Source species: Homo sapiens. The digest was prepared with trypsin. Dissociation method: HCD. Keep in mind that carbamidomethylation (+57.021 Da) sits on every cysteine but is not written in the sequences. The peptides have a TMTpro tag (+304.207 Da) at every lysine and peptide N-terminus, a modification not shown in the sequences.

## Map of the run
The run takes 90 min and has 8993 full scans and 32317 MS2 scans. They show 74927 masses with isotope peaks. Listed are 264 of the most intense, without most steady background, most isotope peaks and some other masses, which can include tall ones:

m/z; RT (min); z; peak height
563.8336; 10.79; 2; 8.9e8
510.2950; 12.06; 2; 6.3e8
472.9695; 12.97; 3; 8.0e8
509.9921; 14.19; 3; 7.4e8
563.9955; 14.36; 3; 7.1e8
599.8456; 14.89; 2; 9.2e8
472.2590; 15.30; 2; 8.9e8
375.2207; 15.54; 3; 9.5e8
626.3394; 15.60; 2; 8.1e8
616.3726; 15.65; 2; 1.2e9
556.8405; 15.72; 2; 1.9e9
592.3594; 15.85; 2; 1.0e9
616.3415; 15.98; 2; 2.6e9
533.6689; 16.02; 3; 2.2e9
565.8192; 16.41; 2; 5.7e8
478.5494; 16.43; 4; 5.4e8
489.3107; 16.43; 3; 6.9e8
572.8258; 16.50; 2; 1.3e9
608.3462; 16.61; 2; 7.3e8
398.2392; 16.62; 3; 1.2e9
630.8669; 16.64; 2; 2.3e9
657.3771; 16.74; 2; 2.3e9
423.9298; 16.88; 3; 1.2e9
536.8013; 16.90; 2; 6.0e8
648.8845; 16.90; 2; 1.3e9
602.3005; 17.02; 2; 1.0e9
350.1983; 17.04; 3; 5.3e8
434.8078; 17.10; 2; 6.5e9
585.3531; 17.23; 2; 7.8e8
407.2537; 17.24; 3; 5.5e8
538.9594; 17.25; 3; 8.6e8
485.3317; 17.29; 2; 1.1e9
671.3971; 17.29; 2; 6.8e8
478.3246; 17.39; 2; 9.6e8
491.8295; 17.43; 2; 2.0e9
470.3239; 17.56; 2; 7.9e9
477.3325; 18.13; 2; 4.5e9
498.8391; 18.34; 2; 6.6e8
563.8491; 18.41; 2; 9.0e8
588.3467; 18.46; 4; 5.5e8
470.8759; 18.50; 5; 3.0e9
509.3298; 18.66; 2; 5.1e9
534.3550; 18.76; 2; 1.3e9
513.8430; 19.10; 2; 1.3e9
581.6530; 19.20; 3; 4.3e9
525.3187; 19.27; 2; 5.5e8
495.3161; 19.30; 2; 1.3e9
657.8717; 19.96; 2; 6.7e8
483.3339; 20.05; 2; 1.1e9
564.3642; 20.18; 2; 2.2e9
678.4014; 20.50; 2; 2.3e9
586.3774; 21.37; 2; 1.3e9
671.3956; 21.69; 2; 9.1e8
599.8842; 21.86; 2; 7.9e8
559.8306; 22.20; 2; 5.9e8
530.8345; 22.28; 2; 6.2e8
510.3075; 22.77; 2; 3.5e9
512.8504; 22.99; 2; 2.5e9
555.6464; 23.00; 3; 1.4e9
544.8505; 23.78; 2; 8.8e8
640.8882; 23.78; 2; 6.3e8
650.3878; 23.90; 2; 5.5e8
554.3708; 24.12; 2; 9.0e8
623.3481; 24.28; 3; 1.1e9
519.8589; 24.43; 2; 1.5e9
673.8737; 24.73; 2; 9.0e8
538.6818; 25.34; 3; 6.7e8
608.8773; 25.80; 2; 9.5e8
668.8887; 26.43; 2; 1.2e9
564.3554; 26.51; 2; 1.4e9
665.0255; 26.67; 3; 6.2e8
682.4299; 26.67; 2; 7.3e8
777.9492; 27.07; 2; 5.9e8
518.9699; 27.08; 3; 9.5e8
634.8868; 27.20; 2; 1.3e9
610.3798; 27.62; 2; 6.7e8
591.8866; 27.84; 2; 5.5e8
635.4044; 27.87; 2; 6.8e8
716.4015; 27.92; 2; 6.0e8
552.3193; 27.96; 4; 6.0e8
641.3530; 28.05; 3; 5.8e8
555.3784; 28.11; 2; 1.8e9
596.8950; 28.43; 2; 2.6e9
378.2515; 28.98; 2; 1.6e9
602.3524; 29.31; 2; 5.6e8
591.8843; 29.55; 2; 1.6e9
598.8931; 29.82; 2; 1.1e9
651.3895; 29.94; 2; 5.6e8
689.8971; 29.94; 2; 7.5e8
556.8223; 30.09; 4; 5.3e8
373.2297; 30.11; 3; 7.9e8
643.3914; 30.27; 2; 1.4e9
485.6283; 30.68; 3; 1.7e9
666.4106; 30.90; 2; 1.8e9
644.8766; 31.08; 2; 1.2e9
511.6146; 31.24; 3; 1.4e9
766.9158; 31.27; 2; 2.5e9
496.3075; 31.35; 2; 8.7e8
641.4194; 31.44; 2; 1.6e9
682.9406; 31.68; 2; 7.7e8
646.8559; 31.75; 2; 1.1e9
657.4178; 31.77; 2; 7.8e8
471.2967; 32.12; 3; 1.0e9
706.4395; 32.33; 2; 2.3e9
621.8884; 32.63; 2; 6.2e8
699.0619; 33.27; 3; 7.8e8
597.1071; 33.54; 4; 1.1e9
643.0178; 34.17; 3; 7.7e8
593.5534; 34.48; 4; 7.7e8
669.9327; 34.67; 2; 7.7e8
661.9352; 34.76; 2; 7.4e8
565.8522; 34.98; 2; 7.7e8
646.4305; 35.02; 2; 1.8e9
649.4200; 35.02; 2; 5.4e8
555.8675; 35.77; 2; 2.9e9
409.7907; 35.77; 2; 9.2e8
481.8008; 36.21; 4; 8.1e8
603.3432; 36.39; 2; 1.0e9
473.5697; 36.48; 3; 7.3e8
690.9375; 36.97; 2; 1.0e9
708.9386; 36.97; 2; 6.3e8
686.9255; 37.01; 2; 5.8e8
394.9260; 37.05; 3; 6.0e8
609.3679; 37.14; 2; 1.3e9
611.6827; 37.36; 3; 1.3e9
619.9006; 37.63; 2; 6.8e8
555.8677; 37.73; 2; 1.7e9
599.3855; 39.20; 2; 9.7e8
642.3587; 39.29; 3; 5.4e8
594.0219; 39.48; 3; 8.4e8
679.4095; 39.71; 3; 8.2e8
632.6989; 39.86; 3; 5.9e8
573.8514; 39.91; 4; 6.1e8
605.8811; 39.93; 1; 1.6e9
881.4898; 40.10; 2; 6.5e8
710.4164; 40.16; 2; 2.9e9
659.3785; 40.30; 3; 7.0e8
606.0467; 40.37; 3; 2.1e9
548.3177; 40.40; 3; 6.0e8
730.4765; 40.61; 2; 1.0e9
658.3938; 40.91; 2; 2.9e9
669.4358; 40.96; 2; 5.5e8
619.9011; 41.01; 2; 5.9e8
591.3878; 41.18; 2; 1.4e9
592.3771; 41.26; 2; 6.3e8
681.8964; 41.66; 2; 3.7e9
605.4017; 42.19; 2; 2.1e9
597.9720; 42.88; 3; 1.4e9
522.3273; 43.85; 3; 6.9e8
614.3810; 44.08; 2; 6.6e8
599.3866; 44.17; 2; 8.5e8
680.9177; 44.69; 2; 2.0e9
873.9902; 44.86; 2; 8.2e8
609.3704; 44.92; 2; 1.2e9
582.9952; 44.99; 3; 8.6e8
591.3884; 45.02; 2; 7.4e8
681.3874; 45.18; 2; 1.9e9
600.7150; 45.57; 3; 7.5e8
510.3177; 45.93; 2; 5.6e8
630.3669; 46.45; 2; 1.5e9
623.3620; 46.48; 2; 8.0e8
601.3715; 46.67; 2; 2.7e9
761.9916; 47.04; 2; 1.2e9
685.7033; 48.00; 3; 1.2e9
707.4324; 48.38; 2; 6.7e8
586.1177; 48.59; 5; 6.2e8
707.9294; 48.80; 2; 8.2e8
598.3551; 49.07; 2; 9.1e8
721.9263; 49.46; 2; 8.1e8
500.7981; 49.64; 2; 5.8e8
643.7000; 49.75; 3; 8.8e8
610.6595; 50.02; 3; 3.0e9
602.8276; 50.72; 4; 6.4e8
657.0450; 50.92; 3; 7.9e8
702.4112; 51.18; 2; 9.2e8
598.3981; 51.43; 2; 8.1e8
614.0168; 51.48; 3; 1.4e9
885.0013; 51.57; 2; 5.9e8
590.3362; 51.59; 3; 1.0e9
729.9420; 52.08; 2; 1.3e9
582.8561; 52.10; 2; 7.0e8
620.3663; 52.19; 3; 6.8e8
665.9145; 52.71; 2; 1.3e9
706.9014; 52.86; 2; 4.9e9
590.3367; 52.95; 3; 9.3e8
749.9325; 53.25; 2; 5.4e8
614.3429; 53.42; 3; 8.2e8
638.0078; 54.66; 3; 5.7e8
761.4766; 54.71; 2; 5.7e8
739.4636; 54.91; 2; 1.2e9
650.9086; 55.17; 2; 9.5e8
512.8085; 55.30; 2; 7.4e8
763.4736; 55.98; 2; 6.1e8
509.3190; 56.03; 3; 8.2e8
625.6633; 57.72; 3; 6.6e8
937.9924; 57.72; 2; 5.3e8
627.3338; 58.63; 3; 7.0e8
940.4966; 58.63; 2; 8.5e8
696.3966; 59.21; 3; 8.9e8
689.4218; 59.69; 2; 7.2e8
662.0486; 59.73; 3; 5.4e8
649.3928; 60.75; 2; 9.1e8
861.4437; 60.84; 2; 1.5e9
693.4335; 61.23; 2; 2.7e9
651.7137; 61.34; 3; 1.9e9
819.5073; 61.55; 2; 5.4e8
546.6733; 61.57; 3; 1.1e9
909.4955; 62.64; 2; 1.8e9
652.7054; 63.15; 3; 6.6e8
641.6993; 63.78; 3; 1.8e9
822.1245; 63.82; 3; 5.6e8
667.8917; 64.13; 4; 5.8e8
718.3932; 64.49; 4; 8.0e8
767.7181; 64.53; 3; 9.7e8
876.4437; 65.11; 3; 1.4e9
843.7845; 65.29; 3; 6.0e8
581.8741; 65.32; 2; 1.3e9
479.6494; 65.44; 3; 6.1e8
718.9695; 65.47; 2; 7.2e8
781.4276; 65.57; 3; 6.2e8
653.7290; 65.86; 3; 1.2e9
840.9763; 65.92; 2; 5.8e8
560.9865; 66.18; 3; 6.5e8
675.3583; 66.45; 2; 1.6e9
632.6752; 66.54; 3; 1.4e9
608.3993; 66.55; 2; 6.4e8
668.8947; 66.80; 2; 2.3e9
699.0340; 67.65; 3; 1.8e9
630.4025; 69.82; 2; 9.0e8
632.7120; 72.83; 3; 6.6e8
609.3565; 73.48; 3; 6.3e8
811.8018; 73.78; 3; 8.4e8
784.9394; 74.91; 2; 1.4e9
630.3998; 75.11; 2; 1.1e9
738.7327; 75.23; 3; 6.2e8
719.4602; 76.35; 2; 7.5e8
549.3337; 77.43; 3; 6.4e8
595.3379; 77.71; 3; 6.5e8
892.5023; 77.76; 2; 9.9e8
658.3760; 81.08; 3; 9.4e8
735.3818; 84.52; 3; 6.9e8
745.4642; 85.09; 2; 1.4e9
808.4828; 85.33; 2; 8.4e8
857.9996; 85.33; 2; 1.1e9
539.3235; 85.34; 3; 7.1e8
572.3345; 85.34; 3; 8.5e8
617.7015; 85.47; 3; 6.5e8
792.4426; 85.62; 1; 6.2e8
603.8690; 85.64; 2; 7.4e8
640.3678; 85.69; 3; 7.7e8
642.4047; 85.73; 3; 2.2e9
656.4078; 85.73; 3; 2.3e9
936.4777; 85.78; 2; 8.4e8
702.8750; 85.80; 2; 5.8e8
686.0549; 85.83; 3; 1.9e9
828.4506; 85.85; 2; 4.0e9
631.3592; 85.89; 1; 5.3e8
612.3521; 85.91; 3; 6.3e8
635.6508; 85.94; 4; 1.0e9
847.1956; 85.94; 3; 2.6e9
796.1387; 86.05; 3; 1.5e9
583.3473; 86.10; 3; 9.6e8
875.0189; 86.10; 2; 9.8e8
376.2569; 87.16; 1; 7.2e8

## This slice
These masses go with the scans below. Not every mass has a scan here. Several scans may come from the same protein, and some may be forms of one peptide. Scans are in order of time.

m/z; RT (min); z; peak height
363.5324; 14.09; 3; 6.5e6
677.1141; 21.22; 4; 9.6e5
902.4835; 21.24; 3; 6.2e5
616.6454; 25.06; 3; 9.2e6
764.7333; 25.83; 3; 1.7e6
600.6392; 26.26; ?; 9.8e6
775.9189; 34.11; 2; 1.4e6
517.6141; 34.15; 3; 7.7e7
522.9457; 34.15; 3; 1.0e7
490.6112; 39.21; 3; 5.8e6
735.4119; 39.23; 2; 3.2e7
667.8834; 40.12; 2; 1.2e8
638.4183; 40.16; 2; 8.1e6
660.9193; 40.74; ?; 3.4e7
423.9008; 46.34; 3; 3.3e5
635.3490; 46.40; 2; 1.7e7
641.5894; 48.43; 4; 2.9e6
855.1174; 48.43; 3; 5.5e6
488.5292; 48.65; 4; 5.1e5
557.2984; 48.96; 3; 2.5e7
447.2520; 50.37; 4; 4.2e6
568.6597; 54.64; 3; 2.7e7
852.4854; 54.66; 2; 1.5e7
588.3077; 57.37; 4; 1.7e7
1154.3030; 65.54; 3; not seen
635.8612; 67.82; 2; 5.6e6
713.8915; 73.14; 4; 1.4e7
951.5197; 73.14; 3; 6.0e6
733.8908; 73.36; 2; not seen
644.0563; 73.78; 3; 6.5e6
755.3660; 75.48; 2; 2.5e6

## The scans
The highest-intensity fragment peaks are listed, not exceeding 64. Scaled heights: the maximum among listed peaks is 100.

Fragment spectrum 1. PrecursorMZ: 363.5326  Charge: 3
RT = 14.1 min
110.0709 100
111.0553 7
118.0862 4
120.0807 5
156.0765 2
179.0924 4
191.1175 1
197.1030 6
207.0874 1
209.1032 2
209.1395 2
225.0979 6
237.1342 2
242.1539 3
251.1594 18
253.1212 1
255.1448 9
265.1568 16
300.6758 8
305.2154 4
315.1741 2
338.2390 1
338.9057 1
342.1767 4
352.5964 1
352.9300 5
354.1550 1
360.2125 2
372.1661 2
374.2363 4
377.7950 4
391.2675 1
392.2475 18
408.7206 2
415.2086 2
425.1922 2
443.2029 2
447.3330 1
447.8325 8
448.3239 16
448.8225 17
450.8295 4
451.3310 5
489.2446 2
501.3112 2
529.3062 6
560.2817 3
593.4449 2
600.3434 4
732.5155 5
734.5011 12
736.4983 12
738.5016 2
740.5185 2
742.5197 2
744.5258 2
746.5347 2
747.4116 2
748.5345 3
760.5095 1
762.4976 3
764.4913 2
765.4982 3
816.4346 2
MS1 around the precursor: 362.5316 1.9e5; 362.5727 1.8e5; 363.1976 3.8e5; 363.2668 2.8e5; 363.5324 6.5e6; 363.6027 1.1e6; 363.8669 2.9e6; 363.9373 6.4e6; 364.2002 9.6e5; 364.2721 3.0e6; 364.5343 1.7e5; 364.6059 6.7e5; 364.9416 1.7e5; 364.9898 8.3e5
Best candidate: SHAFSHV
Estimated confidence: very strong, 99%
Could also be: n/a
Protein: PDZ and LIM domain protein 7 (PDLIM7, Q9NR12)
Assigned peaks: 110.0709: immonium H, 118.0862: y_1, 120.0807: immonium F, 197.1030: internal SH-CO, 207.0874: internal SH-H2O, 209.1032: internal HA, 225.0979: internal SH, 237.1342: y_2-H2O, 255.1448: y_2, 265.1568: b_2²⁺, 300.6758: b_3²⁺, 305.2154: whole tag, 342.1767: y_3, 354.1550: internal FSH-H2O, 372.1661: internal FSH, 392.2475: b_1, 408.7206: b_5-H2O²⁺, 443.2029: internal HAFS, 489.2446: y_4, 501.3112: a_2, 529.3062: b_2, 560.2817: y_5, 600.3434: b_3, 747.4116: b_4, 816.4346: b_5-H2O

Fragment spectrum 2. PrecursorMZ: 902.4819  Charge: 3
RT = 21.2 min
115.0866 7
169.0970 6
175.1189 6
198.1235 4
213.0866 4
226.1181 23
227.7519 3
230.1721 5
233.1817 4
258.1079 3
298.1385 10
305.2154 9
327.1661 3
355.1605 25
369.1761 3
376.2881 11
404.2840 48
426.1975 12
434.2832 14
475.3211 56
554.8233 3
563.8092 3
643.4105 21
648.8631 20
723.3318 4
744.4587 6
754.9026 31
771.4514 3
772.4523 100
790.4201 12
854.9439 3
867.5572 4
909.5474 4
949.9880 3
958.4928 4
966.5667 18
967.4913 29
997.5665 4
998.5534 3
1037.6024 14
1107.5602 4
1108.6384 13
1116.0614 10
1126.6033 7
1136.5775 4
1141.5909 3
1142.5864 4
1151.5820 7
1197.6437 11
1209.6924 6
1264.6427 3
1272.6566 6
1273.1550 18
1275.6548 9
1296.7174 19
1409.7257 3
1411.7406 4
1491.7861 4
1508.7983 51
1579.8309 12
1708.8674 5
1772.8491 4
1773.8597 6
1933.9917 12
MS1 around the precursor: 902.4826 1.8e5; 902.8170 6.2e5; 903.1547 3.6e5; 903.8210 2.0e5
Best candidate: VAPAEPQEAPDSTAAGGSASKR
Estimated confidence: very strong, 99%
Could also be: n/a
Protein: Triokinase/FMN cyclase (TKFC, Q3LXA3)
Assigned peaks: 169.0970: internal AP, 175.1189: y_1, 198.1235: internal PQ-CO, 213.0866: internal PD, 226.1181: internal PQ, 258.1079: internal QE, 298.1385: internal PAE, 305.2154: whole tag, 355.1605: internal EPQ, 369.1761: internal APAE, 376.2881: a_1, 404.2840: b_1, 426.1975: internal AEPQ, 475.3211: b_2, 554.8233: y_9²⁺, 643.4105: b_4, 648.8631: y_11²⁺, 744.4587: a_5, 754.9026: y_13²⁺, 772.4523: b_5, 790.4201: y_14²⁺, 854.9439: y_15²⁺, 909.5474: y_6, 958.4928: y_17-H2O²⁺, 966.5667: y_7, 967.4913: y_17²⁺, 997.5665: b_7, 1037.6024: y_8, 1107.5602: y_20-NH3²⁺, 1108.6384: y_9, 1116.0614: y_20²⁺, 1126.6033: b_8, 1142.5864: y_21-H2O²⁺, 1151.5820: y_21²⁺, 1197.6437: b_9, 1209.6924: y_10, 1296.7174: y_11, 1409.7257: b_11, 1411.7406: y_12, 1491.7861: y_13-NH3, 1508.7983: y_13, 1579.8309: y_14, 1708.8674: y_15, 1933.9917: y_17

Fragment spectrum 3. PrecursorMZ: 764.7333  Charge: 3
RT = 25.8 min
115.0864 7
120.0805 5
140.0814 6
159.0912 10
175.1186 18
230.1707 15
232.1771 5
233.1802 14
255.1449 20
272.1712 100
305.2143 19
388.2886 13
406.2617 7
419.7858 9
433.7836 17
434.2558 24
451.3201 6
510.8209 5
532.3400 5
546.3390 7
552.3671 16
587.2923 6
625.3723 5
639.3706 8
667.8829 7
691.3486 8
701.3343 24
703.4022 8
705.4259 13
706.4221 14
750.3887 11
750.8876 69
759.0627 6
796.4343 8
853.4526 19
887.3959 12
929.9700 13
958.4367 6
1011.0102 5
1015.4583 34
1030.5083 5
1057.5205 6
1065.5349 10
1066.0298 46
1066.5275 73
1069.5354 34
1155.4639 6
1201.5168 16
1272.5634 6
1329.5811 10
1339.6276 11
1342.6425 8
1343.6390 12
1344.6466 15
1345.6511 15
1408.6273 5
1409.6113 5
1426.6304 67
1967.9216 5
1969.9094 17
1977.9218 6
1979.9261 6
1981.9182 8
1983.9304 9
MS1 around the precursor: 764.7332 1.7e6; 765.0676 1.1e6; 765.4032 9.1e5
Best candidate: EKPGAGEGAGENWEPR
Estimated confidence: very strong, 99%
Could also be: n/a
Protein: Chondroitin sulfate synthase 2 (CHPF, Q8IZ52)
Assigned peaks: 159.0912: immonium W, 175.1186: y_1, 255.1449: y_2-NH3, 272.1712: y_2, 305.2143: whole tag, 406.2617: a_1, 433.7836: b_2²⁺, 434.2558: b_1, 510.8209: b_4²⁺, 546.3390: b_5²⁺, 587.2923: y_4, 639.3706: b_7²⁺, 667.8829: b_8²⁺, 701.3343: y_5, 703.4022: b_9²⁺, 759.0627: p-NH3³⁺, 796.4343: b_11²⁺, 853.4526: b_12²⁺, 887.3959: y_7, 929.9700: y_15²⁺, 958.4367: y_8, 1011.0102: b_14²⁺, 1015.4583: y_9, 1201.5168: y_11, 1272.5634: y_12, 1329.5811: y_13, 1408.6273: y_14-H2O, 1409.6113: y_14-NH3, 1426.6304: y_14

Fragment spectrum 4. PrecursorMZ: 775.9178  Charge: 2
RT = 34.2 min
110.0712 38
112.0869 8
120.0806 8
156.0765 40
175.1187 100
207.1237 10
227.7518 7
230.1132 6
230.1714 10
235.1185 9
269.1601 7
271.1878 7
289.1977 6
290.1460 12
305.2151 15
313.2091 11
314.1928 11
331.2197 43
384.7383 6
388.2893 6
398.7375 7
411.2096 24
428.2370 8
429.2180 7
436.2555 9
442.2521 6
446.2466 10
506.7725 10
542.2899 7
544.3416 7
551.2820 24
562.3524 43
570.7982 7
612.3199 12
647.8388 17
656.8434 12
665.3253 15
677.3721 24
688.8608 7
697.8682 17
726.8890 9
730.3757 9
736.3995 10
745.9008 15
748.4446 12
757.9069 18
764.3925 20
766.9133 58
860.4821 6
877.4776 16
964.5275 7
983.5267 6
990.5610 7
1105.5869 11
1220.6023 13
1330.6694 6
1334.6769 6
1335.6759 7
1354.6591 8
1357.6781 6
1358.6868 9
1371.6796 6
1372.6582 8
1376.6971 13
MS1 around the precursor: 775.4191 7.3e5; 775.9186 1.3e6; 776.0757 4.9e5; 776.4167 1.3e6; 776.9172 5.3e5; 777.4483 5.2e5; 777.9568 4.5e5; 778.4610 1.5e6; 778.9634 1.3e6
Best candidate: MDNVLIDDRR
Estimated confidence: very strong, 99%
Could also be: n/a
Protein: Peptidyl-prolyl cis-trans isomerase-like 4 (PPIL4, Q8WUA2)
Assigned peaks: 112.0869: immonium R-NH3, 175.1187: y_1, 305.2151: whole tag, 313.2091: y_2-H2O, 314.1928: y_2-NH3, 331.2197: y_2, 428.2370: y_3-H2O, 429.2180: y_3-NH3, 436.2555: b_1, 446.2466: y_3, 551.2820: b_2, 665.3253: b_3, 688.8608: b_9²⁺, 736.3995: a_4, 764.3925: b_4, 766.9133: p-H2O²⁺, 877.4776: b_5, 983.5267: y_8-NH3, 990.5610: b_6, 1105.5869: b_7

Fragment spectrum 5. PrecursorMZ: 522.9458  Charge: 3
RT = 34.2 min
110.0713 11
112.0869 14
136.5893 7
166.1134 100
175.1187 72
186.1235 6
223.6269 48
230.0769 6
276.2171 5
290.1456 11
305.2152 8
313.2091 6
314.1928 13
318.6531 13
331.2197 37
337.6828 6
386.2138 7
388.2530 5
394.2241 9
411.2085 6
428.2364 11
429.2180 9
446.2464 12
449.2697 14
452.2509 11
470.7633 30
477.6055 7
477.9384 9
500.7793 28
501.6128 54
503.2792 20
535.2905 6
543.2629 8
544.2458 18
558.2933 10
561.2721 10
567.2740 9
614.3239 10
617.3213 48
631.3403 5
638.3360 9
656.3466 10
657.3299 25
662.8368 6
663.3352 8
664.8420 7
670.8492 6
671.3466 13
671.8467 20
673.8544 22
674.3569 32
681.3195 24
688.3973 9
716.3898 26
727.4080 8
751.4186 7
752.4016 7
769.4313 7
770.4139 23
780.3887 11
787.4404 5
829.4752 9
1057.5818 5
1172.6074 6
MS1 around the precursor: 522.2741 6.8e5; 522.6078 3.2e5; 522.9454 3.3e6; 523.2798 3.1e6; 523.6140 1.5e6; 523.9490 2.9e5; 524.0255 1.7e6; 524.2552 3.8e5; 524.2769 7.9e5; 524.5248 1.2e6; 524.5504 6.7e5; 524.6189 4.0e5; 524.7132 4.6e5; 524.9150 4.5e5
Compared with scan 4, the neutral mass is about 15.99 Da heavier. Shared peaks include that scan's y_1, y_2 and y_3. Shifted by that mass: that scan's b_1 to 452.2509, b_2 to 567.2740, b_3 to 681.3195, b_4 to 780.3887.
Best candidate: M(+15.99)DNVLIDDRR
Estimated confidence: very strong, 99%
Could also be: n/a
Protein: Peptidyl-prolyl cis-trans isomerase-like 4 (PPIL4, Q8WUA2)
Assigned peaks: 112.0869: immonium R-NH3, 166.1134: y_2²⁺, 175.1187: y_1, 223.6269: y_3²⁺, 230.0769: internal DN, 305.2152: whole tag, 313.2091: y_2-H2O, 314.1928: y_2-NH3, 331.2197: y_2, 337.6828: y_5²⁺, 394.2241: y_6²⁺, 428.2364: y_3-H2O, 429.2180: y_3-NH3, 446.2464: y_3, 452.2509: b_1, 500.7793: y_8²⁺, 501.6128: p-CH4SO³⁺, 503.2792: b_2-CH4SO, 543.2629: y_4-H2O, 544.2458: y_4-NH3, 558.2933: y_9²⁺, 561.2721: y_4, 567.2740: b_2, 617.3213: b_3-CH4SO, 656.3466: y_5-H2O, 657.3299: y_5-NH3, 674.3569: y_5, 681.3195: b_3, 716.3898: b_4-CH4SO, 769.4313: y_6-H2O, 770.4139: y_6-NH3, 780.3887: b_4, 787.4404: y_6, 829.4752: b_5-CH4SO, 1057.5818: b_7-CH4SO, 1172.6074: b_8-CH4SO

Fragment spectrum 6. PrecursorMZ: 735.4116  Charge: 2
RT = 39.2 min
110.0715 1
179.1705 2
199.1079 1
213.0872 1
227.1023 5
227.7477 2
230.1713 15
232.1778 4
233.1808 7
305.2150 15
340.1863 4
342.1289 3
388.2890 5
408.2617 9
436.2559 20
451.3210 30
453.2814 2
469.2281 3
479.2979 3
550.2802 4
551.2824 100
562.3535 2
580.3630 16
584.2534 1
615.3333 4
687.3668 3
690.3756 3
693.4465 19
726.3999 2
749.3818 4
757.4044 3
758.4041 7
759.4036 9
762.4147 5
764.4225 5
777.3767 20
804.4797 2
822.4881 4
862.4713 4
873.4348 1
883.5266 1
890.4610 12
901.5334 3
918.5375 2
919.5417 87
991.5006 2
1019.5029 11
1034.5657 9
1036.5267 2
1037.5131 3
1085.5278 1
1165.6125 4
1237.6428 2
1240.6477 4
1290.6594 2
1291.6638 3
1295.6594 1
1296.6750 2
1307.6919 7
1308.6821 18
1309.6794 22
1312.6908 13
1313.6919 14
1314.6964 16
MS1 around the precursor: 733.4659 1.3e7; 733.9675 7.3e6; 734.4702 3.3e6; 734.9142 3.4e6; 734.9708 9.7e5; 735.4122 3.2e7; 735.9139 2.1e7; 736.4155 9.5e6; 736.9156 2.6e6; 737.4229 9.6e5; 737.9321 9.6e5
Best candidate: MDPELEK
Estimated confidence: very strong, 99%
Could also be: n/a
Protein: Cytochrome c oxidase assembly protein COX16 homolog, mitochondrial (COX16, Q9P0S2)
Assigned peaks: 199.1079: internal PE-CO, 213.0872: internal DP, 227.1023: internal PE, 305.2150: whole tag, 340.1863: internal PEL, 342.1289: internal DPE, 408.2617: a_1, 436.2559: b_1, 451.3210: y_1, 469.2281: internal PELE, 551.2824: b_2, 562.3535: y_2-H2O, 580.3630: y_2, 693.4465: y_3, 726.3999: p-H2O²⁺, 749.3818: a_4, 777.3767: b_4, 804.4797: y_4-H2O, 822.4881: y_4, 862.4713: a_5, 890.4610: b_5, 901.5334: y_5-H2O, 919.5417: y_5, 1019.5029: b_6, 1034.5657: y_6

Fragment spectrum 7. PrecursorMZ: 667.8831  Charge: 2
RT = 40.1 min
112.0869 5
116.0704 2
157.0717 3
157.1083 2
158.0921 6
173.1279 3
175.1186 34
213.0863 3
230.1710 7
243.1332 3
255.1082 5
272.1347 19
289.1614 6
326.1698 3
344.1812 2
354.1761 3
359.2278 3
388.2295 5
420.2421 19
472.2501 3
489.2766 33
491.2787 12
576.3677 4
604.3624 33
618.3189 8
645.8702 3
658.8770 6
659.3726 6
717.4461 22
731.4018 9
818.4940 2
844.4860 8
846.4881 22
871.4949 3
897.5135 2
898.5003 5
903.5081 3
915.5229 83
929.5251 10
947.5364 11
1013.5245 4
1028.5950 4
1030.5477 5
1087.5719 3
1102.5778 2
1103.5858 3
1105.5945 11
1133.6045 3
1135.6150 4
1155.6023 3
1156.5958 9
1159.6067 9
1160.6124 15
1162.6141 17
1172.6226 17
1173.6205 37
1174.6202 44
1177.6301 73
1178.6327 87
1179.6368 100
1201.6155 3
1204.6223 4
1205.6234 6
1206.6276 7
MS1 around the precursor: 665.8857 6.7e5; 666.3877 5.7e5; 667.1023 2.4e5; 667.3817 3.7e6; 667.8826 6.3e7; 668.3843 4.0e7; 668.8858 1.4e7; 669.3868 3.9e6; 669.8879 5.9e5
Best candidate: DALLETVNR
Estimated confidence: very strong, 99%
Could also be: n/a
Protein: GRIP and coiled-coil domain-containing protein 2 (GCC2, Q8IWJ2)
Assigned peaks: 112.0869: immonium R-NH3, 157.1083: y_1-H2O, 158.0921: y_1-NH3, 175.1186: y_1, 243.1332: internal LE, 272.1347: y_2-NH3, 289.1614: y_2, 326.1698: internal LET-H2O, 344.1812: internal LET, 388.2295: y_3, 420.2421: b_1, 472.2501: y_4-NH3, 489.2766: y_4, 491.2787: b_2, 576.3677: a_3, 604.3624: b_3, 618.3189: y_5, 658.8770: p-H2O²⁺, 659.3726: p-NH3²⁺, 717.4461: b_4, 731.4018: y_6, 818.4940: a_5, 844.4860: y_7, 846.4881: b_5, 897.5135: y_8-H2O, 898.5003: y_8-NH3, 915.5229: y_8, 929.5251: b_6-H2O, 947.5364: b_6, 1028.5950: b_7-H2O

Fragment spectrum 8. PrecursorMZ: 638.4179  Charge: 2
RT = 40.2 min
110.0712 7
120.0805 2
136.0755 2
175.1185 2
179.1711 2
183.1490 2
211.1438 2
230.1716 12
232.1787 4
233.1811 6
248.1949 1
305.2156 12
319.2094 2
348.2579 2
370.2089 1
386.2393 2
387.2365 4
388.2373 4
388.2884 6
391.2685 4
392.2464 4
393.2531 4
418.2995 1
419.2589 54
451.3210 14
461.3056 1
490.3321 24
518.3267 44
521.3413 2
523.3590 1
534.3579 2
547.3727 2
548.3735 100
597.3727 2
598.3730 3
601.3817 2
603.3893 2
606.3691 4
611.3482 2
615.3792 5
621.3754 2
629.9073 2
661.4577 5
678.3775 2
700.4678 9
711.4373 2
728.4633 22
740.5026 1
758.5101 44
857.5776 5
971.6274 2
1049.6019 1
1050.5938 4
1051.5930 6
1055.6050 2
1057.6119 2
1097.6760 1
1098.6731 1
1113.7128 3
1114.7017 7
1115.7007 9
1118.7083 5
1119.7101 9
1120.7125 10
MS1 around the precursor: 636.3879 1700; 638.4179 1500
Best candidate: unknown

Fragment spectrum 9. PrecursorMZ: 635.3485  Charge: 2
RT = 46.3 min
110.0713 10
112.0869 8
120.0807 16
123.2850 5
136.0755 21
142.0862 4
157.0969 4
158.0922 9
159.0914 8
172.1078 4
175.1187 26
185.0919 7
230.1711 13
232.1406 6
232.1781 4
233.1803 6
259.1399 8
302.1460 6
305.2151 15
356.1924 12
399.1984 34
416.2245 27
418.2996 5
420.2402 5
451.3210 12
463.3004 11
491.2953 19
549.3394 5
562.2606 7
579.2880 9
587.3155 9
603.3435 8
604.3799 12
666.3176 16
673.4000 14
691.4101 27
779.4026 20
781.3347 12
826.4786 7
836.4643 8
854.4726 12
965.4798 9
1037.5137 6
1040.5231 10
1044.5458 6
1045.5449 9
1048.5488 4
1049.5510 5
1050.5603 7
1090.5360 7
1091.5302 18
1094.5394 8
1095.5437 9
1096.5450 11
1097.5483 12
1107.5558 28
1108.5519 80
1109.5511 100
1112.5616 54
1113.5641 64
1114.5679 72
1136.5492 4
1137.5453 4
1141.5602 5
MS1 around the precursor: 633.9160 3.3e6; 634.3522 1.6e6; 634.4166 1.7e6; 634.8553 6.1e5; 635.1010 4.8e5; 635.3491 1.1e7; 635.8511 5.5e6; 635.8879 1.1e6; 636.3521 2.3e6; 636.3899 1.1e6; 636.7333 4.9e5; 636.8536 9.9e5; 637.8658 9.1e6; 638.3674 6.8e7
Best candidate: WLSYPSGR
Estimated confidence: very strong, 99%
Could also be: n/a
Protein: Probable E3 ubiquitin-protein ligase HERC4 (HERC4, Q5GLZ8)
Assigned peaks: 112.0869: immonium R-NH3, 136.0755: immonium Y, 158.0922: y_1-NH3, 159.0914: immonium W, 175.1187: y_1, 232.1406: y_2, 302.1460: y_3-NH3, 305.2151: whole tag, 399.1984: y_4-NH3, 416.2245: y_4, 463.3004: a_1, 491.2953: b_1, 562.2606: y_5-NH3, 579.2880: y_5, 604.3799: b_2, 666.3176: y_6, 673.4000: b_3-H2O, 691.4101: b_3, 779.4026: y_7, 826.4786: a_4, 836.4643: b_4-H2O, 854.4726: b_4

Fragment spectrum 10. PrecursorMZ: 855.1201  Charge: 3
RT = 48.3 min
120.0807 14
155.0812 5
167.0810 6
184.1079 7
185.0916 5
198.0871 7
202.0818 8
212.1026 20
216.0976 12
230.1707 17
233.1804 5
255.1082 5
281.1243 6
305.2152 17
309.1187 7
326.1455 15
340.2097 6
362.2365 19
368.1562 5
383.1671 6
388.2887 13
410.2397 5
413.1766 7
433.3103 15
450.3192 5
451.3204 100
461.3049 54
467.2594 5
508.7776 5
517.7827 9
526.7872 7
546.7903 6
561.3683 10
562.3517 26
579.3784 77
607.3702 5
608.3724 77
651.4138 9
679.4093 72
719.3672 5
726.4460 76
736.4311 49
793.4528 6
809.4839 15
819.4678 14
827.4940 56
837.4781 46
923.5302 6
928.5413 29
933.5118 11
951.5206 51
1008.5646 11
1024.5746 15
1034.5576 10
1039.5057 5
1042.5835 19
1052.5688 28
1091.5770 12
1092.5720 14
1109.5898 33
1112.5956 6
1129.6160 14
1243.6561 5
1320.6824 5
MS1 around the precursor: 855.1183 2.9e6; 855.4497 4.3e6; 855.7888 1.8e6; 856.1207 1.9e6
Best candidate: GVFAGTNTGPNNSNTTFQK
Estimated confidence: very strong, 99%
Could also be: n/a
Protein: Bcl-2-associated transcription factor 1 (BCLAF1, Q9NYF8)
Assigned peaks: 120.0807: immonium F, 155.0812: internal GP, 184.1079: internal PN-CO, 198.0871: internal TN-H2O, 202.0818: internal NS, 212.1026: internal PN, 216.0976: internal TN, 305.2152: whole tag, 326.1455: internal PNN, 362.2365: b_1, 383.1671: internal GPNN, 413.1766: internal PNNS, 433.3103: a_2, 451.3204: y_1, 461.3049: b_2, 561.3683: y_2-H2O, 562.3517: y_2-NH3, 579.3784: y_2, 608.3724: b_3, 651.4138: a_4, 679.4093: b_4, 719.3672: y_10-NH3²⁺, 726.4460: y_3, 736.4311: b_5, 809.4839: y_4-H2O, 819.4678: b_6-H2O, 827.4940: y_4, 837.4781: b_6, 923.5302: a_7, 928.5413: y_5, 933.5118: b_7-H2O, 951.5206: b_7, 1024.5746: y_6-H2O, 1034.5576: b_8-H2O, 1042.5835: y_6, 1052.5688: b_8, 1091.5770: b_9-H2O, 1092.5720: b_9-NH3, 1109.5898: b_9, 1112.5956: y_7-NH3, 1129.6160: y_7, 1243.6561: y_8, 1320.6824: b_11

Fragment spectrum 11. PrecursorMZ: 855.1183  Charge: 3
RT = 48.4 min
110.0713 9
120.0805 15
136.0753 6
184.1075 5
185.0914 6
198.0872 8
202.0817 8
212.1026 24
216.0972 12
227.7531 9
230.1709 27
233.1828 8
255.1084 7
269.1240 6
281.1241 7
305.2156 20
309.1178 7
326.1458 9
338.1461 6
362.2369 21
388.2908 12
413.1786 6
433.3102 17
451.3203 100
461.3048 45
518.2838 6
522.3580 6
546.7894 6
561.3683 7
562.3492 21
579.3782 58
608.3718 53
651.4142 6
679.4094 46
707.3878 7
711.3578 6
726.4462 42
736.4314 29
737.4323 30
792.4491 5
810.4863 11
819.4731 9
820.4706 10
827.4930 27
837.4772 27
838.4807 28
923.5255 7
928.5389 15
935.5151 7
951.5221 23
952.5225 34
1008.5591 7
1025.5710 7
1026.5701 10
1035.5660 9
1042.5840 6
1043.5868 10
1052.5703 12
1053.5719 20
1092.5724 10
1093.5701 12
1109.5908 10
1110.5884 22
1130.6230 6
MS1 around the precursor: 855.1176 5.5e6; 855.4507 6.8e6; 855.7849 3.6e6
The same precursor as scan 10 and at about the same time. The peaks in common include scan 10's b_8, b_9, y_1, y_2, y_3, y_4, y_5 and y_6.
Best candidate: GVFAGTNTGPNNSNTTFQK
Estimated confidence: very strong, 99%
Could also be: n/a
Protein: Bcl-2-associated transcription factor 1 (BCLAF1, Q9NYF8)
Assigned peaks: 120.0805: immonium F, 184.1075: internal PN-CO, 198.0872: internal TN-H2O, 202.0817: internal NS, 212.1026: internal PN, 216.0972: internal TN, 269.1240: internal GPN, 305.2156: whole tag, 326.1458: internal PNN, 362.2369: b_1, 413.1786: internal PNNS, 433.3102: a_2, 451.3203: y_1, 461.3048: b_2, 561.3683: y_2-H2O, 562.3492: y_2-NH3, 579.3782: y_2, 608.3718: b_3, 651.4142: a_4, 679.4094: b_4, 726.4462: y_3, 736.4314: b_5, 819.4731: b_6-H2O, 827.4930: y_4, 837.4772: b_6, 838.4807: b_6 M+1, 923.5255: a_7, 928.5389: y_5, 951.5221: b_7, 1042.5840: y_6, 1052.5703: b_8, 1092.5724: b_9-NH3, 1093.5701: b_9-NH3 M+1, 1109.5908: b_9

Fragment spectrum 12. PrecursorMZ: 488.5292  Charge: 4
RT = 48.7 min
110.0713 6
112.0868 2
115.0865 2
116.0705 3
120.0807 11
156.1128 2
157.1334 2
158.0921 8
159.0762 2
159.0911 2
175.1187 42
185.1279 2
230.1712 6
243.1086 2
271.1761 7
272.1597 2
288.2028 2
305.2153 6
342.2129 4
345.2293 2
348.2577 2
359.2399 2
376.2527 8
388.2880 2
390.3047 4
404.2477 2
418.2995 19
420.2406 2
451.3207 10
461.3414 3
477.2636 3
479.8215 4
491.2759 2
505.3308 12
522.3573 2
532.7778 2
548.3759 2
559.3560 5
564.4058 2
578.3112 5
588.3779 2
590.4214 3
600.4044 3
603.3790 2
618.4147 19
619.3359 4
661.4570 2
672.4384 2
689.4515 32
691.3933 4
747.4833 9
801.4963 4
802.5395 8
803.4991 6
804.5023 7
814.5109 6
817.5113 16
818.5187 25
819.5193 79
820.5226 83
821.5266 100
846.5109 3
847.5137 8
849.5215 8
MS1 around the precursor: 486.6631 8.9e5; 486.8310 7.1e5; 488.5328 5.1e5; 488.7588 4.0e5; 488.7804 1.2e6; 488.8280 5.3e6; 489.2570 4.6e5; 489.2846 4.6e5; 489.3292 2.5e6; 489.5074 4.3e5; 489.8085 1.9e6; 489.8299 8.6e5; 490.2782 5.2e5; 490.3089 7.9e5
Best candidate: GDTLMAATLGQHK
Estimated confidence: strong, 90%
Could also be: n/a
Protein: N-acetylgalactosamine-6-sulfatase (GALNS, P34059)
Assigned peaks: 110.0713: immonium H, 305.2153: whole tag, 451.3207: y_1, 477.2636: b_2, 578.3112: b_3, 588.3779: y_2, 691.3933: b_4

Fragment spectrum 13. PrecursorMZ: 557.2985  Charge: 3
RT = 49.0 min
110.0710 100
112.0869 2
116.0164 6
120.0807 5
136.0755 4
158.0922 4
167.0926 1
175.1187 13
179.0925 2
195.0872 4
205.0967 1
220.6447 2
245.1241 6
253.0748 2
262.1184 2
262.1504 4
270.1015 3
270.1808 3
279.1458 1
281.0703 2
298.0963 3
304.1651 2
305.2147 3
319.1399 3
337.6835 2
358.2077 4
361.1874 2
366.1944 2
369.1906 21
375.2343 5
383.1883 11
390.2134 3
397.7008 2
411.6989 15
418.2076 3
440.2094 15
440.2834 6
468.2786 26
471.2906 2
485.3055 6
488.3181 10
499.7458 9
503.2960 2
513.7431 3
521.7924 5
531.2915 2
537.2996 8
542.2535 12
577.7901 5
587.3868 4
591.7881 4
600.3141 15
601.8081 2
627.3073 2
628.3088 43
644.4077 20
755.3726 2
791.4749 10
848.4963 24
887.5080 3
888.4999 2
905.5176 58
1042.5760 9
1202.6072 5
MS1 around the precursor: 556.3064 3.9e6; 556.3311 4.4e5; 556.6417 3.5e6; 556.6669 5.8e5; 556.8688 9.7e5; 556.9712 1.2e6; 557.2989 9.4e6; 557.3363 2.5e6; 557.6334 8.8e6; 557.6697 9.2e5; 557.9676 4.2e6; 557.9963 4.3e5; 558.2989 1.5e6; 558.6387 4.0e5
Best candidate: YCHGGFGVLLSR
Estimated confidence: very strong, 99%
Could also be: n/a
Protein: Chondroitin sulfate synthase 2 (CHPF, Q8IZ52)
Assigned peaks: 110.0710: immonium H, 112.0869: immonium R-NH3, 120.0807: immonium F, 136.0755: immonium Y, 158.0922: y_1-NH3, 167.0926: internal HG-CO, 175.1187: y_1, 195.0872: internal HG, 205.0967: internal GF, 245.1241: y_2-NH3, 262.1184: internal GGF, 262.1504: y_2, 270.1015: internal CH-CO, 270.1808: internal GVL, 298.0963: internal CH, 304.1651: internal FGV, 305.2147: whole tag, 319.1399: internal GGFG, 358.2077: y_3-NH3, 361.1874: internal GFGV, 375.2343: y_3, 383.1883: b_3²⁺, 411.6989: b_4²⁺, 440.2094: b_5²⁺, 440.2834: a_1, 468.2786: b_1, 471.2906: y_4-NH3, 488.3181: y_4, 513.7431: b_6²⁺, 521.7924: y_10²⁺, 542.2535: b_7²⁺, 587.3868: y_5, 591.7881: b_8²⁺, 600.3141: a_2, 601.8081: y_11²⁺, 628.3088: b_2, 644.4077: y_6, 791.4749: y_7, 848.4963: y_8, 887.5080: y_9-H2O, 888.4999: y_9-NH3, 905.5176: y_9, 1042.5760: y_10, 1202.6072: y_11

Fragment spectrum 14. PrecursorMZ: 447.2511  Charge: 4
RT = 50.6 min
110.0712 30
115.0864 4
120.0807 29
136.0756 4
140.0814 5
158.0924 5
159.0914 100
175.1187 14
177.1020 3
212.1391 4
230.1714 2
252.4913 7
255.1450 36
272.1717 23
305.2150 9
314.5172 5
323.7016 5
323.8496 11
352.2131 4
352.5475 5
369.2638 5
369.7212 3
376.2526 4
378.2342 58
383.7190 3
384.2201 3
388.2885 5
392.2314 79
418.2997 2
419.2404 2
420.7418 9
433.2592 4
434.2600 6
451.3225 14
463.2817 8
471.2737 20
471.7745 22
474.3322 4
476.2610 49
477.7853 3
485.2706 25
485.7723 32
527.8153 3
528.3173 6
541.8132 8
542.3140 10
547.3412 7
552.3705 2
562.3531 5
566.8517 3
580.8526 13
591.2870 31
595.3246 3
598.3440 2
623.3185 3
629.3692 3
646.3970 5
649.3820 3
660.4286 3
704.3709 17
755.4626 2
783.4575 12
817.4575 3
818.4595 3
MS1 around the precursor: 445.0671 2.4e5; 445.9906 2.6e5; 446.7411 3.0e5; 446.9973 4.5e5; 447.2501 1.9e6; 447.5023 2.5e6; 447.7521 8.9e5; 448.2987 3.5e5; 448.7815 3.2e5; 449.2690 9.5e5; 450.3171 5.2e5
Best candidate: RGQHWLLDGFPR
Estimated confidence: very strong, 99%
Could also be: n/a
Protein: Adenylate kinase 4, mitochondrial (AK4, P27144)
Assigned peaks: 110.0712: immonium H, 120.0807: immonium F, 158.0924: y_1-NH3, 159.0914: immonium W, 175.1187: y_1, 255.1450: y_2-NH3, 272.1717: y_2, 305.2150: whole tag, 323.7016: b_3²⁺, 323.8496: b_5³⁺, 383.7190: b_4-NH3²⁺, 392.2314: b_4²⁺, 419.2404: y_3, 476.2610: y_4, 485.2706: b_5²⁺, 541.8132: b_6²⁺, 542.3140: b_6²⁺ M+1, 591.2870: y_5, 629.3692: b_3-NH3, 646.3970: b_3, 704.3709: y_6, 755.4626: a_4, 783.4575: b_4, 817.4575: y_7

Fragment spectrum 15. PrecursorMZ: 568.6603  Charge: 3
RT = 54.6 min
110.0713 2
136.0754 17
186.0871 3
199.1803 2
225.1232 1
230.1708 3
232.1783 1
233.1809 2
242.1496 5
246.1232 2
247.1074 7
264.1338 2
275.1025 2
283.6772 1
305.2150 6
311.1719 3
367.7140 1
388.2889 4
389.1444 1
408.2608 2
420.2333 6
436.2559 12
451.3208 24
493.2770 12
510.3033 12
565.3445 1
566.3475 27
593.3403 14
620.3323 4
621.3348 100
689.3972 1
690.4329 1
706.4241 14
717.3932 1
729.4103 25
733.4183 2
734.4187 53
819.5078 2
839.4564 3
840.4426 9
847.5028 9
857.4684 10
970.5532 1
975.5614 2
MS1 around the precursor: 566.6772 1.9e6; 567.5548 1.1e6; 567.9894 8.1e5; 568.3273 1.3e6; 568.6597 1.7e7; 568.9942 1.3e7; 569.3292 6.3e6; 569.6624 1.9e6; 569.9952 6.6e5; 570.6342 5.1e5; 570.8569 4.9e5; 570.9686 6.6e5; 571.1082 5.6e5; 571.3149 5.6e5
Best candidate: MGQIIQYDK
Estimated confidence: very strong, 99%
Could also be: n/a
Protein: Probable E3 ubiquitin-protein ligase HERC4 (HERC4, Q5GLZ8)
Assigned peaks: 136.0754: immonium Y, 186.0871: internal GQ, 242.1496: internal QI, 283.6772: y_2²⁺, 305.2150: whole tag, 408.2608: a_1, 420.2333: y_4-H2O²⁺, 436.2559: b_1, 451.3208: y_1, 493.2770: b_2, 566.3475: y_2, 593.3403: a_3, 621.3348: b_3, 706.4241: a_4, 717.3932: b_4-NH3, 729.4103: y_3, 734.4187: b_4, 819.5078: a_5, 839.4564: y_4-H2O, 840.4426: y_4-NH3, 847.5028: b_5, 857.4684: y_4, 970.5532: y_5, 975.5614: b_6

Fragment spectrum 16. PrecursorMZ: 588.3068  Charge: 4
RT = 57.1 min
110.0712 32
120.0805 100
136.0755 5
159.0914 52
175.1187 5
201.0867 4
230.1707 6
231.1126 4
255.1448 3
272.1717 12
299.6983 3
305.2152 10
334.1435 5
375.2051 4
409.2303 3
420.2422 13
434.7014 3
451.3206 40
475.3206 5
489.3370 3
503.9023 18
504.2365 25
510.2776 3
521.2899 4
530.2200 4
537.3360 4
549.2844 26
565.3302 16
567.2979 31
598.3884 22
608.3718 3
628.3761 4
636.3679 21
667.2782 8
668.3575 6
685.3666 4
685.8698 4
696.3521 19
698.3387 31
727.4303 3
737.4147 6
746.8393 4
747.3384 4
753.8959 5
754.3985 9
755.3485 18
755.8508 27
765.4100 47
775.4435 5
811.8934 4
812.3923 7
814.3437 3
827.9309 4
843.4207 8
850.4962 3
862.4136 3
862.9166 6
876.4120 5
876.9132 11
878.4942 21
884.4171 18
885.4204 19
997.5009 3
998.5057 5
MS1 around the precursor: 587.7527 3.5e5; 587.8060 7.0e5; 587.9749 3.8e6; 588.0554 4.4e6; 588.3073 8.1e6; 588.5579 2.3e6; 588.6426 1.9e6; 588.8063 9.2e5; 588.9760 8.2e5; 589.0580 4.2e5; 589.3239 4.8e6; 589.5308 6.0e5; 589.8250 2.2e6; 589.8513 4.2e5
Best candidate: DEFFHEREDLEFK selected as M+1
Estimated confidence: very strong, 99%
Could also be: n/a
Protein: GRIP and coiled-coil domain-containing protein 2 (GCC2, Q8IWJ2)
Assigned peaks: 110.0712: immonium H, 120.0805: immonium F, 299.6983: y_2²⁺, 305.2152: whole tag, 420.2422: b_1, 451.3206: y_1, 503.9023: b_9³⁺, 504.2365: b_9³⁺ M+1, 521.2899: a_2, 530.2200: internal ERED, 549.2844: b_2, 598.3884: y_2, 668.3575: a_3, 685.3666: y_8²⁺, 685.8698: y_8²⁺ M+1, 696.3521: b_3, 727.4303: y_3, 746.8393: b_9-NH3²⁺, 747.3384: b_9-NH3²⁺ M+1, 753.8959: y_9²⁺, 754.3985: y_9²⁺ M+1, 755.3485: b_9²⁺, 755.8508: b_9²⁺ M+1, 811.8934: b_10²⁺, 812.3923: b_10²⁺ M+1, 843.4207: b_4, 876.4120: b_11²⁺, 876.9132: b_11²⁺ M+1

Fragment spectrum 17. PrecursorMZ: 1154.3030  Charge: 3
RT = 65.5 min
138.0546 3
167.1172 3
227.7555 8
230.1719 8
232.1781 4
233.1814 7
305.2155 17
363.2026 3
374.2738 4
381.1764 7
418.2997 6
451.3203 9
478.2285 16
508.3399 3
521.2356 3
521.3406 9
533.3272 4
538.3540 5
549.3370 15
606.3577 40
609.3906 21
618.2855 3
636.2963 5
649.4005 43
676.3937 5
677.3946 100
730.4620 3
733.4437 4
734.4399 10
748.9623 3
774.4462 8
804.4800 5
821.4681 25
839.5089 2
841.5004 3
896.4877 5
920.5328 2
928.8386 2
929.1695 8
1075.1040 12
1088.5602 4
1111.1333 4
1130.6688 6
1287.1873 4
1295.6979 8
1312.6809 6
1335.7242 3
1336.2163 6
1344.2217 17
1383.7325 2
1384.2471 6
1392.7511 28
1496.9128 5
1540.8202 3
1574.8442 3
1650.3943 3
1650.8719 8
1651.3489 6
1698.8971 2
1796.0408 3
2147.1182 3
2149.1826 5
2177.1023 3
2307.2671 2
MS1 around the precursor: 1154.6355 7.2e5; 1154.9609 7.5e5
Best candidate: PFGAPPPADSAPQQNGQPLRPLVPDASK
Estimated confidence: very strong, 99%
Could also be: n/a
Protein: PDZ and LIM domain protein 7 (PDLIM7, Q9NR12)
Assigned peaks: 305.2155: whole tag, 363.2026: internal APPP, 374.2738: a_1, 381.1764: internal PPAD, 451.3203: y_1, 478.2285: internal PPPAD, 521.3406: a_2, 538.3540: y_2, 549.3370: b_2, 606.3577: b_3, 609.3906: y_3, 649.4005: a_4, 677.3946: b_4, 748.9623: y_11²⁺, 774.4462: b_5, 804.4800: y_12-NH3²⁺, 821.4681: y_5, 841.5004: y_13²⁺, 920.5328: y_6, 1075.1040: y_17²⁺, 1130.6688: y_8, 1287.1873: y_22-NH3²⁺, 1295.6979: y_22²⁺, 1312.6809: b_11, 1335.7242: y_23-NH3²⁺, 1336.2163: y_23-NH3²⁺ M+1, 1344.2217: y_23²⁺, 1383.7325: y_24-H2O²⁺, 1384.2471: y_24-NH3²⁺, 1392.7511: y_24²⁺, 1496.9128: y_11, 1796.0408: y_14, 2149.1826: y_17, 2307.2671: y_19

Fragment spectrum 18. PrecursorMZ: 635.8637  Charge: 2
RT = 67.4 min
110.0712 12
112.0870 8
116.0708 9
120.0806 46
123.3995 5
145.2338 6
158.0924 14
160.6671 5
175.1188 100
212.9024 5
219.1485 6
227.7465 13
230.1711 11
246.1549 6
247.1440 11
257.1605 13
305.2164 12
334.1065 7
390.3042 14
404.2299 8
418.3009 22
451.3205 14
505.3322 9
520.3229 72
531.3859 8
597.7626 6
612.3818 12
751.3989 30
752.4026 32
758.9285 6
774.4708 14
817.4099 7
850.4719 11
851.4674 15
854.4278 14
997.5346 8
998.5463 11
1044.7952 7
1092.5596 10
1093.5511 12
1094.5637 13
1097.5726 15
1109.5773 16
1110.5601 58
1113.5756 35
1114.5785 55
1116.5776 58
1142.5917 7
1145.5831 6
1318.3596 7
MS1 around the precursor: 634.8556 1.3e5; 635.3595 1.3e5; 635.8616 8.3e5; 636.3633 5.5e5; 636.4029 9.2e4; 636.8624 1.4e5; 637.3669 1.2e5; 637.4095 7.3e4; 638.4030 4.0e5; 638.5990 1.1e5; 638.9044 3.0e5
Best candidate: ISMDVFVR
Estimated confidence: very strong, 99%
Could also be: n/a
Protein: Lysine-specific demethylase 4A (KDM4A, O75164) (or a close relative)
Assigned peaks: 112.0870: immonium R-NH3, 120.0806: immonium F, 158.0924: y_1-NH3, 175.1188: y_1, 257.1605: y_2-NH3, 305.2164: whole tag, 334.1065: internal SMD, 390.3042: a_1, 404.2299: y_3-NH3, 418.3009: b_1, 505.3322: b_2, 520.3229: y_4, 751.3989: b_4, 850.4719: b_5, 997.5346: b_6

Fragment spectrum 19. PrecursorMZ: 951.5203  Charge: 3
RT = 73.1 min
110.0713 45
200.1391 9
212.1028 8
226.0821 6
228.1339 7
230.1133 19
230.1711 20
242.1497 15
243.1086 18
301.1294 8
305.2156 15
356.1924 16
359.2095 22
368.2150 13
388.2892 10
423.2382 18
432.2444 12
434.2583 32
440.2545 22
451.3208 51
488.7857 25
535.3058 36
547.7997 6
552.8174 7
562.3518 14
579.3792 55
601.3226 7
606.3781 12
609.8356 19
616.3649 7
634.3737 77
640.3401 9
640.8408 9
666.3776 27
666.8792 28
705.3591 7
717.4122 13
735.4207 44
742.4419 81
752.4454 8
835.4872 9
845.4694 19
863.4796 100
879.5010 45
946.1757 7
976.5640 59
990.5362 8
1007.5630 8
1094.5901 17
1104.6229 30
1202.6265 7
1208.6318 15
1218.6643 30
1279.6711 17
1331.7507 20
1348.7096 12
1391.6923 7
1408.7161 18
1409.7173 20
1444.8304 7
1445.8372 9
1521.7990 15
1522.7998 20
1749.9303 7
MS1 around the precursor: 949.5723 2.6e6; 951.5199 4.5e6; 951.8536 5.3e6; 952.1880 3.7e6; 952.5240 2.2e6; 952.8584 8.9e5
Best candidate: ETVTQLQNIIEANSQHYQK
Estimated confidence: very strong, 99%
Could also be: n/a
Protein: GRIP and coiled-coil domain-containing protein 2 (GCC2, Q8IWJ2)
Assigned peaks: 110.0713: immonium H, 200.1391: internal NI-CO, 212.1028: internal TQ-H2O, 228.1339: internal NI, 230.1133: internal TQ, 242.1497: internal QL, 243.1086: internal QN, 301.1294: internal HY, 305.2156: whole tag, 356.1924: internal LQN, 434.2583: b_1, 440.2545: y_4²⁺, 451.3208: y_1, 535.3058: b_2, 547.7997: y_6²⁺, 562.3518: y_2-NH3, 579.3792: y_2, 606.3781: a_3, 616.3649: b_3-H2O, 634.3737: b_3, 640.3401: y_8²⁺, 640.8408: y_8²⁺ M+1, 717.4122: b_4-H2O, 735.4207: b_4, 742.4419: y_3, 835.4872: a_5, 845.4694: b_5-H2O, 863.4796: b_5, 879.5010: y_4, 976.5640: b_6, 990.5362: y_5-NH3, 1007.5630: y_5, 1094.5901: y_6, 1104.6229: b_7, 1208.6318: y_7, 1218.6643: b_8, 1279.6711: y_8, 1331.7507: b_9, 1391.6923: y_9-NH3, 1408.7161: y_9, 1409.7173: y_9 M+1, 1444.8304: b_10, 1445.8372: b_10 M+1, 1521.7990: y_10, 1522.7998: y_10 M+1

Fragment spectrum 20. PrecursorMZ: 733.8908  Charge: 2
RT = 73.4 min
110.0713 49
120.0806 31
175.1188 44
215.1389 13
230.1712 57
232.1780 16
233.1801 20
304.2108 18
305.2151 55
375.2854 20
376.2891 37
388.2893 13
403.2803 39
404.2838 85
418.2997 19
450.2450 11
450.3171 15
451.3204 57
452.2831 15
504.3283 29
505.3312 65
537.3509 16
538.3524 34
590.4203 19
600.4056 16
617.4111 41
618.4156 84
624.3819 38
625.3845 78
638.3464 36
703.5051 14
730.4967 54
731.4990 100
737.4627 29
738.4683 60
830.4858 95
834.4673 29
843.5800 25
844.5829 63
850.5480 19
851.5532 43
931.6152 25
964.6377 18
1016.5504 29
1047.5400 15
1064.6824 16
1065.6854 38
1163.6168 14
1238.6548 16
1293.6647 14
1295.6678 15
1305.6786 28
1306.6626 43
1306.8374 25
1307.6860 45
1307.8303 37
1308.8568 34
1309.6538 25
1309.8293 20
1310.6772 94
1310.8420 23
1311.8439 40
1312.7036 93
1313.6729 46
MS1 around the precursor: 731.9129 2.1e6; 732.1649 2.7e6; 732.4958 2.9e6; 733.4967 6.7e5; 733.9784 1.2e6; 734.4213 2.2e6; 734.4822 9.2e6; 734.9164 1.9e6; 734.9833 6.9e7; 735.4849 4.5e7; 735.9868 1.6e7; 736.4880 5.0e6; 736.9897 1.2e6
Best candidate: unknown
Several fragments fit a peptide of similar m/z: FGEPVLAGFAR, 2+, precursor 734.42. Ions: 175.1188: y_1, 450.2450: y_4, 638.3464: b_3, 830.4858: y_8, 834.4673: b_5, 1016.5504: y_10

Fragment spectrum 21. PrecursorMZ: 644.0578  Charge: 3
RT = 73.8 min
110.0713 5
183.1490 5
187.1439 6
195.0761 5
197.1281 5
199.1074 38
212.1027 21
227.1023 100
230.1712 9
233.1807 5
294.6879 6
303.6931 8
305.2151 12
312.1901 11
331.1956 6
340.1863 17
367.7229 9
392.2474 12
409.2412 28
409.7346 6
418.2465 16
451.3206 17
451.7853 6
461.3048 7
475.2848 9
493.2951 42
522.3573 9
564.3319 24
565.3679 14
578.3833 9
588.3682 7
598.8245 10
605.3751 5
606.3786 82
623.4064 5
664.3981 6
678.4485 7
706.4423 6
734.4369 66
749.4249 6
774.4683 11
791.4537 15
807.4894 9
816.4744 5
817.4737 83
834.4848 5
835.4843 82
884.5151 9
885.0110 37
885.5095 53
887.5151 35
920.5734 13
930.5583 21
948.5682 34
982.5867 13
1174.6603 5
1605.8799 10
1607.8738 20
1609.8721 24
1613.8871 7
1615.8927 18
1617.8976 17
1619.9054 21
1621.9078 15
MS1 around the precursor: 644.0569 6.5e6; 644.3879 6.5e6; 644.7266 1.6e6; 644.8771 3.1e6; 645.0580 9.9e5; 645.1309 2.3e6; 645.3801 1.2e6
Best candidate: STLQTLPEIVAK plus a sodium ion in place of a proton (+21.982 Da), site not determined
Estimated confidence: strong, 90%
Could also be: n/a
Protein: Mitochondrial proton/calcium exchanger protein (LETM1, O95202)
Assigned peaks: 305.2151: whole tag, 312.1901: internal TLP, 392.2474: b_1, 451.3206: y_1, 475.2848: b_2-H2O, 493.2951: b_2, 522.3573: y_2, 578.3833: a_3, 588.3682: b_3-H2O, 606.3786: b_3, 706.4423: a_4, 734.4369: b_4, 807.4894: a_5, 817.4737: b_5-H2O, 835.4843: b_5, 920.5734: a_6, 930.5583: b_6-H2O, 948.5682: b_6, 982.5867: y_6

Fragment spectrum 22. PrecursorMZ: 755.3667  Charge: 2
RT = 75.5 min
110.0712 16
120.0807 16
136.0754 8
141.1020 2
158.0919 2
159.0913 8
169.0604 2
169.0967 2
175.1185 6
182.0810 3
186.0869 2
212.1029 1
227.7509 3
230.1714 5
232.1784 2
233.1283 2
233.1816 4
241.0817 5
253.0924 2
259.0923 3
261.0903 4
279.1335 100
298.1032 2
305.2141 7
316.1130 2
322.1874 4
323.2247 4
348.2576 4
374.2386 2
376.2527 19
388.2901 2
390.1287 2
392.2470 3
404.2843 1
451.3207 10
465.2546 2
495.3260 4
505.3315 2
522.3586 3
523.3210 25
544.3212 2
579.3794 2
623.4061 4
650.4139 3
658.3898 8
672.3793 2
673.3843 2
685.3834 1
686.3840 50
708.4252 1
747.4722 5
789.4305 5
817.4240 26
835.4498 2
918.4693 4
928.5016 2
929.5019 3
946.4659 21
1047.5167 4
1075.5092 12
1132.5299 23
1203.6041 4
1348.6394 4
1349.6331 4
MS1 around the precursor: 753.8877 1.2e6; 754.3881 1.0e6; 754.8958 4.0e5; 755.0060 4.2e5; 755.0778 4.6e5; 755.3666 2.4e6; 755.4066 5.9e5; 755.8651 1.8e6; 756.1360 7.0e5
Best candidate: AFYMEEGVPY
Estimated confidence: very strong, 99%
Could also be: n/a
Protein: PDZ and LIM domain protein 7 (PDLIM7, Q9NR12)
Assigned peaks: 120.0807: immonium F, 136.0754: immonium Y, 182.0810: y_1, 241.0817: internal EE-H2O, 259.0923: internal EE, 261.0903: internal ME, 279.1335: y_2, 298.1032: internal EEG-H2O, 305.2141: whole tag, 316.1130: internal EEG, 348.2576: a_1, 376.2527: b_1, 495.3260: a_2, 523.3210: b_2, 658.3898: a_3, 686.3840: b_3, 789.4305: a_4, 817.4240: b_4, 918.4693: a_5, 946.4659: b_5, 1047.5167: a_6, 1075.5092: b_6, 1132.5299: b_7

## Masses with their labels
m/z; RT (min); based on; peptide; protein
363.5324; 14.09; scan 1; SHAFSHV; PDLIM7
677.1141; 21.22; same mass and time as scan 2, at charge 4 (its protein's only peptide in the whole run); VAPAEPQEAPDSTAAGGSASKR; TKFC (rests on one peptide)
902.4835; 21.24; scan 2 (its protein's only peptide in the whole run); VAPAEPQEAPDSTAAGGSASKR; TKFC (rests on one peptide)
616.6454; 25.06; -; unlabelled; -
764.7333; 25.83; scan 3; EKPGAGEGAGENWEPR; CHPF
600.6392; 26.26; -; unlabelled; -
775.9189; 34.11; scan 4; MDNVLIDDRR; PPIL4
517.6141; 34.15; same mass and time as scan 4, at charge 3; MDNVLIDDRR; PPIL4
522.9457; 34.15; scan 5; M(+15.99)DNVLIDDRR; PPIL4
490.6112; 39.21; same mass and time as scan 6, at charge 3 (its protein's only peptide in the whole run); MDPELEK; COX16 (rests on one peptide)
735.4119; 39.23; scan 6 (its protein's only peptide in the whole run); MDPELEK; COX16 (rests on one peptide)
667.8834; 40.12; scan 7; DALLETVNR; GCC2
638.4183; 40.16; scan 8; unlabelled; -
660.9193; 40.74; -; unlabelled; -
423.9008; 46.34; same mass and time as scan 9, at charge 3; WLSYPSGR; HERC4
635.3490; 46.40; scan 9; WLSYPSGR; HERC4
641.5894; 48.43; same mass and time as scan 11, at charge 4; GVFAGTNTGPNNSNTTFQK; BCLAF1
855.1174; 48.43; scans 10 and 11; GVFAGTNTGPNNSNTTFQK; BCLAF1
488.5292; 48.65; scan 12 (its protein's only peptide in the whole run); GDTLMAATLGQHK; GALNS (rests on one peptide)
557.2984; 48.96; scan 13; YCHGGFGVLLSR; CHPF
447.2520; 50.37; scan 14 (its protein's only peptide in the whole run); RGQHWLLDGFPR; AK4 (rests on one peptide)
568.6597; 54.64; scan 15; MGQIIQYDK; HERC4
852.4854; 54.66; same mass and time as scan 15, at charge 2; MGQIIQYDK; HERC4
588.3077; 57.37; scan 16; DEFFHEREDLEFK selected as M+1; GCC2
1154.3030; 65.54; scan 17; PFGAPPPADSAPQQNGQPLRPLVPDASK; PDLIM7
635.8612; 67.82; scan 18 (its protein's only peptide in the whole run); ISMDVFVR; KDM4A (or a close relative) (rests on one peptide)
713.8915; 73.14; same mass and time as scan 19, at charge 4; ETVTQLQNIIEANSQHYQK; GCC2
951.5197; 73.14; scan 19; ETVTQLQNIIEANSQHYQK; GCC2
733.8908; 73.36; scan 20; unlabelled; -
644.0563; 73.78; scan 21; STLQTLPEIVAK, carrying a sodium ion in place of a proton (+21.982 Da) at an undetermined site; LETM1
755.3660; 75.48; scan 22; AFYMEEGVPY; PDLIM7

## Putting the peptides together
- Scans 1, 17 and 22: 3 peptides of PDZ and LIM domain protein 7 (PDLIM7, Q9NR12). These scans cover residues 118-145, 378-387 and 451-457 of its 457 residues.
- Scans 3 and 13: 2 peptides of Chondroitin sulfate synthase 2 (CHPF, Q8IZ52). These scans cover residues 72-87 and 242-253 of its 775 residues.
- Scans 7, 16 and 19: 3 peptides of GRIP and coiled-coil domain-containing protein 2 (GCC2, Q8IWJ2). These scans cover residues 214-232, 374-386 and 531-539 of its 1684 residues.
- Scans 9 and 15: 2 peptides of Probable E3 ubiquitin-protein ligase HERC4 (HERC4, Q5GLZ8). These scans cover residues 410-417 and 607-615 of its 1057 residues.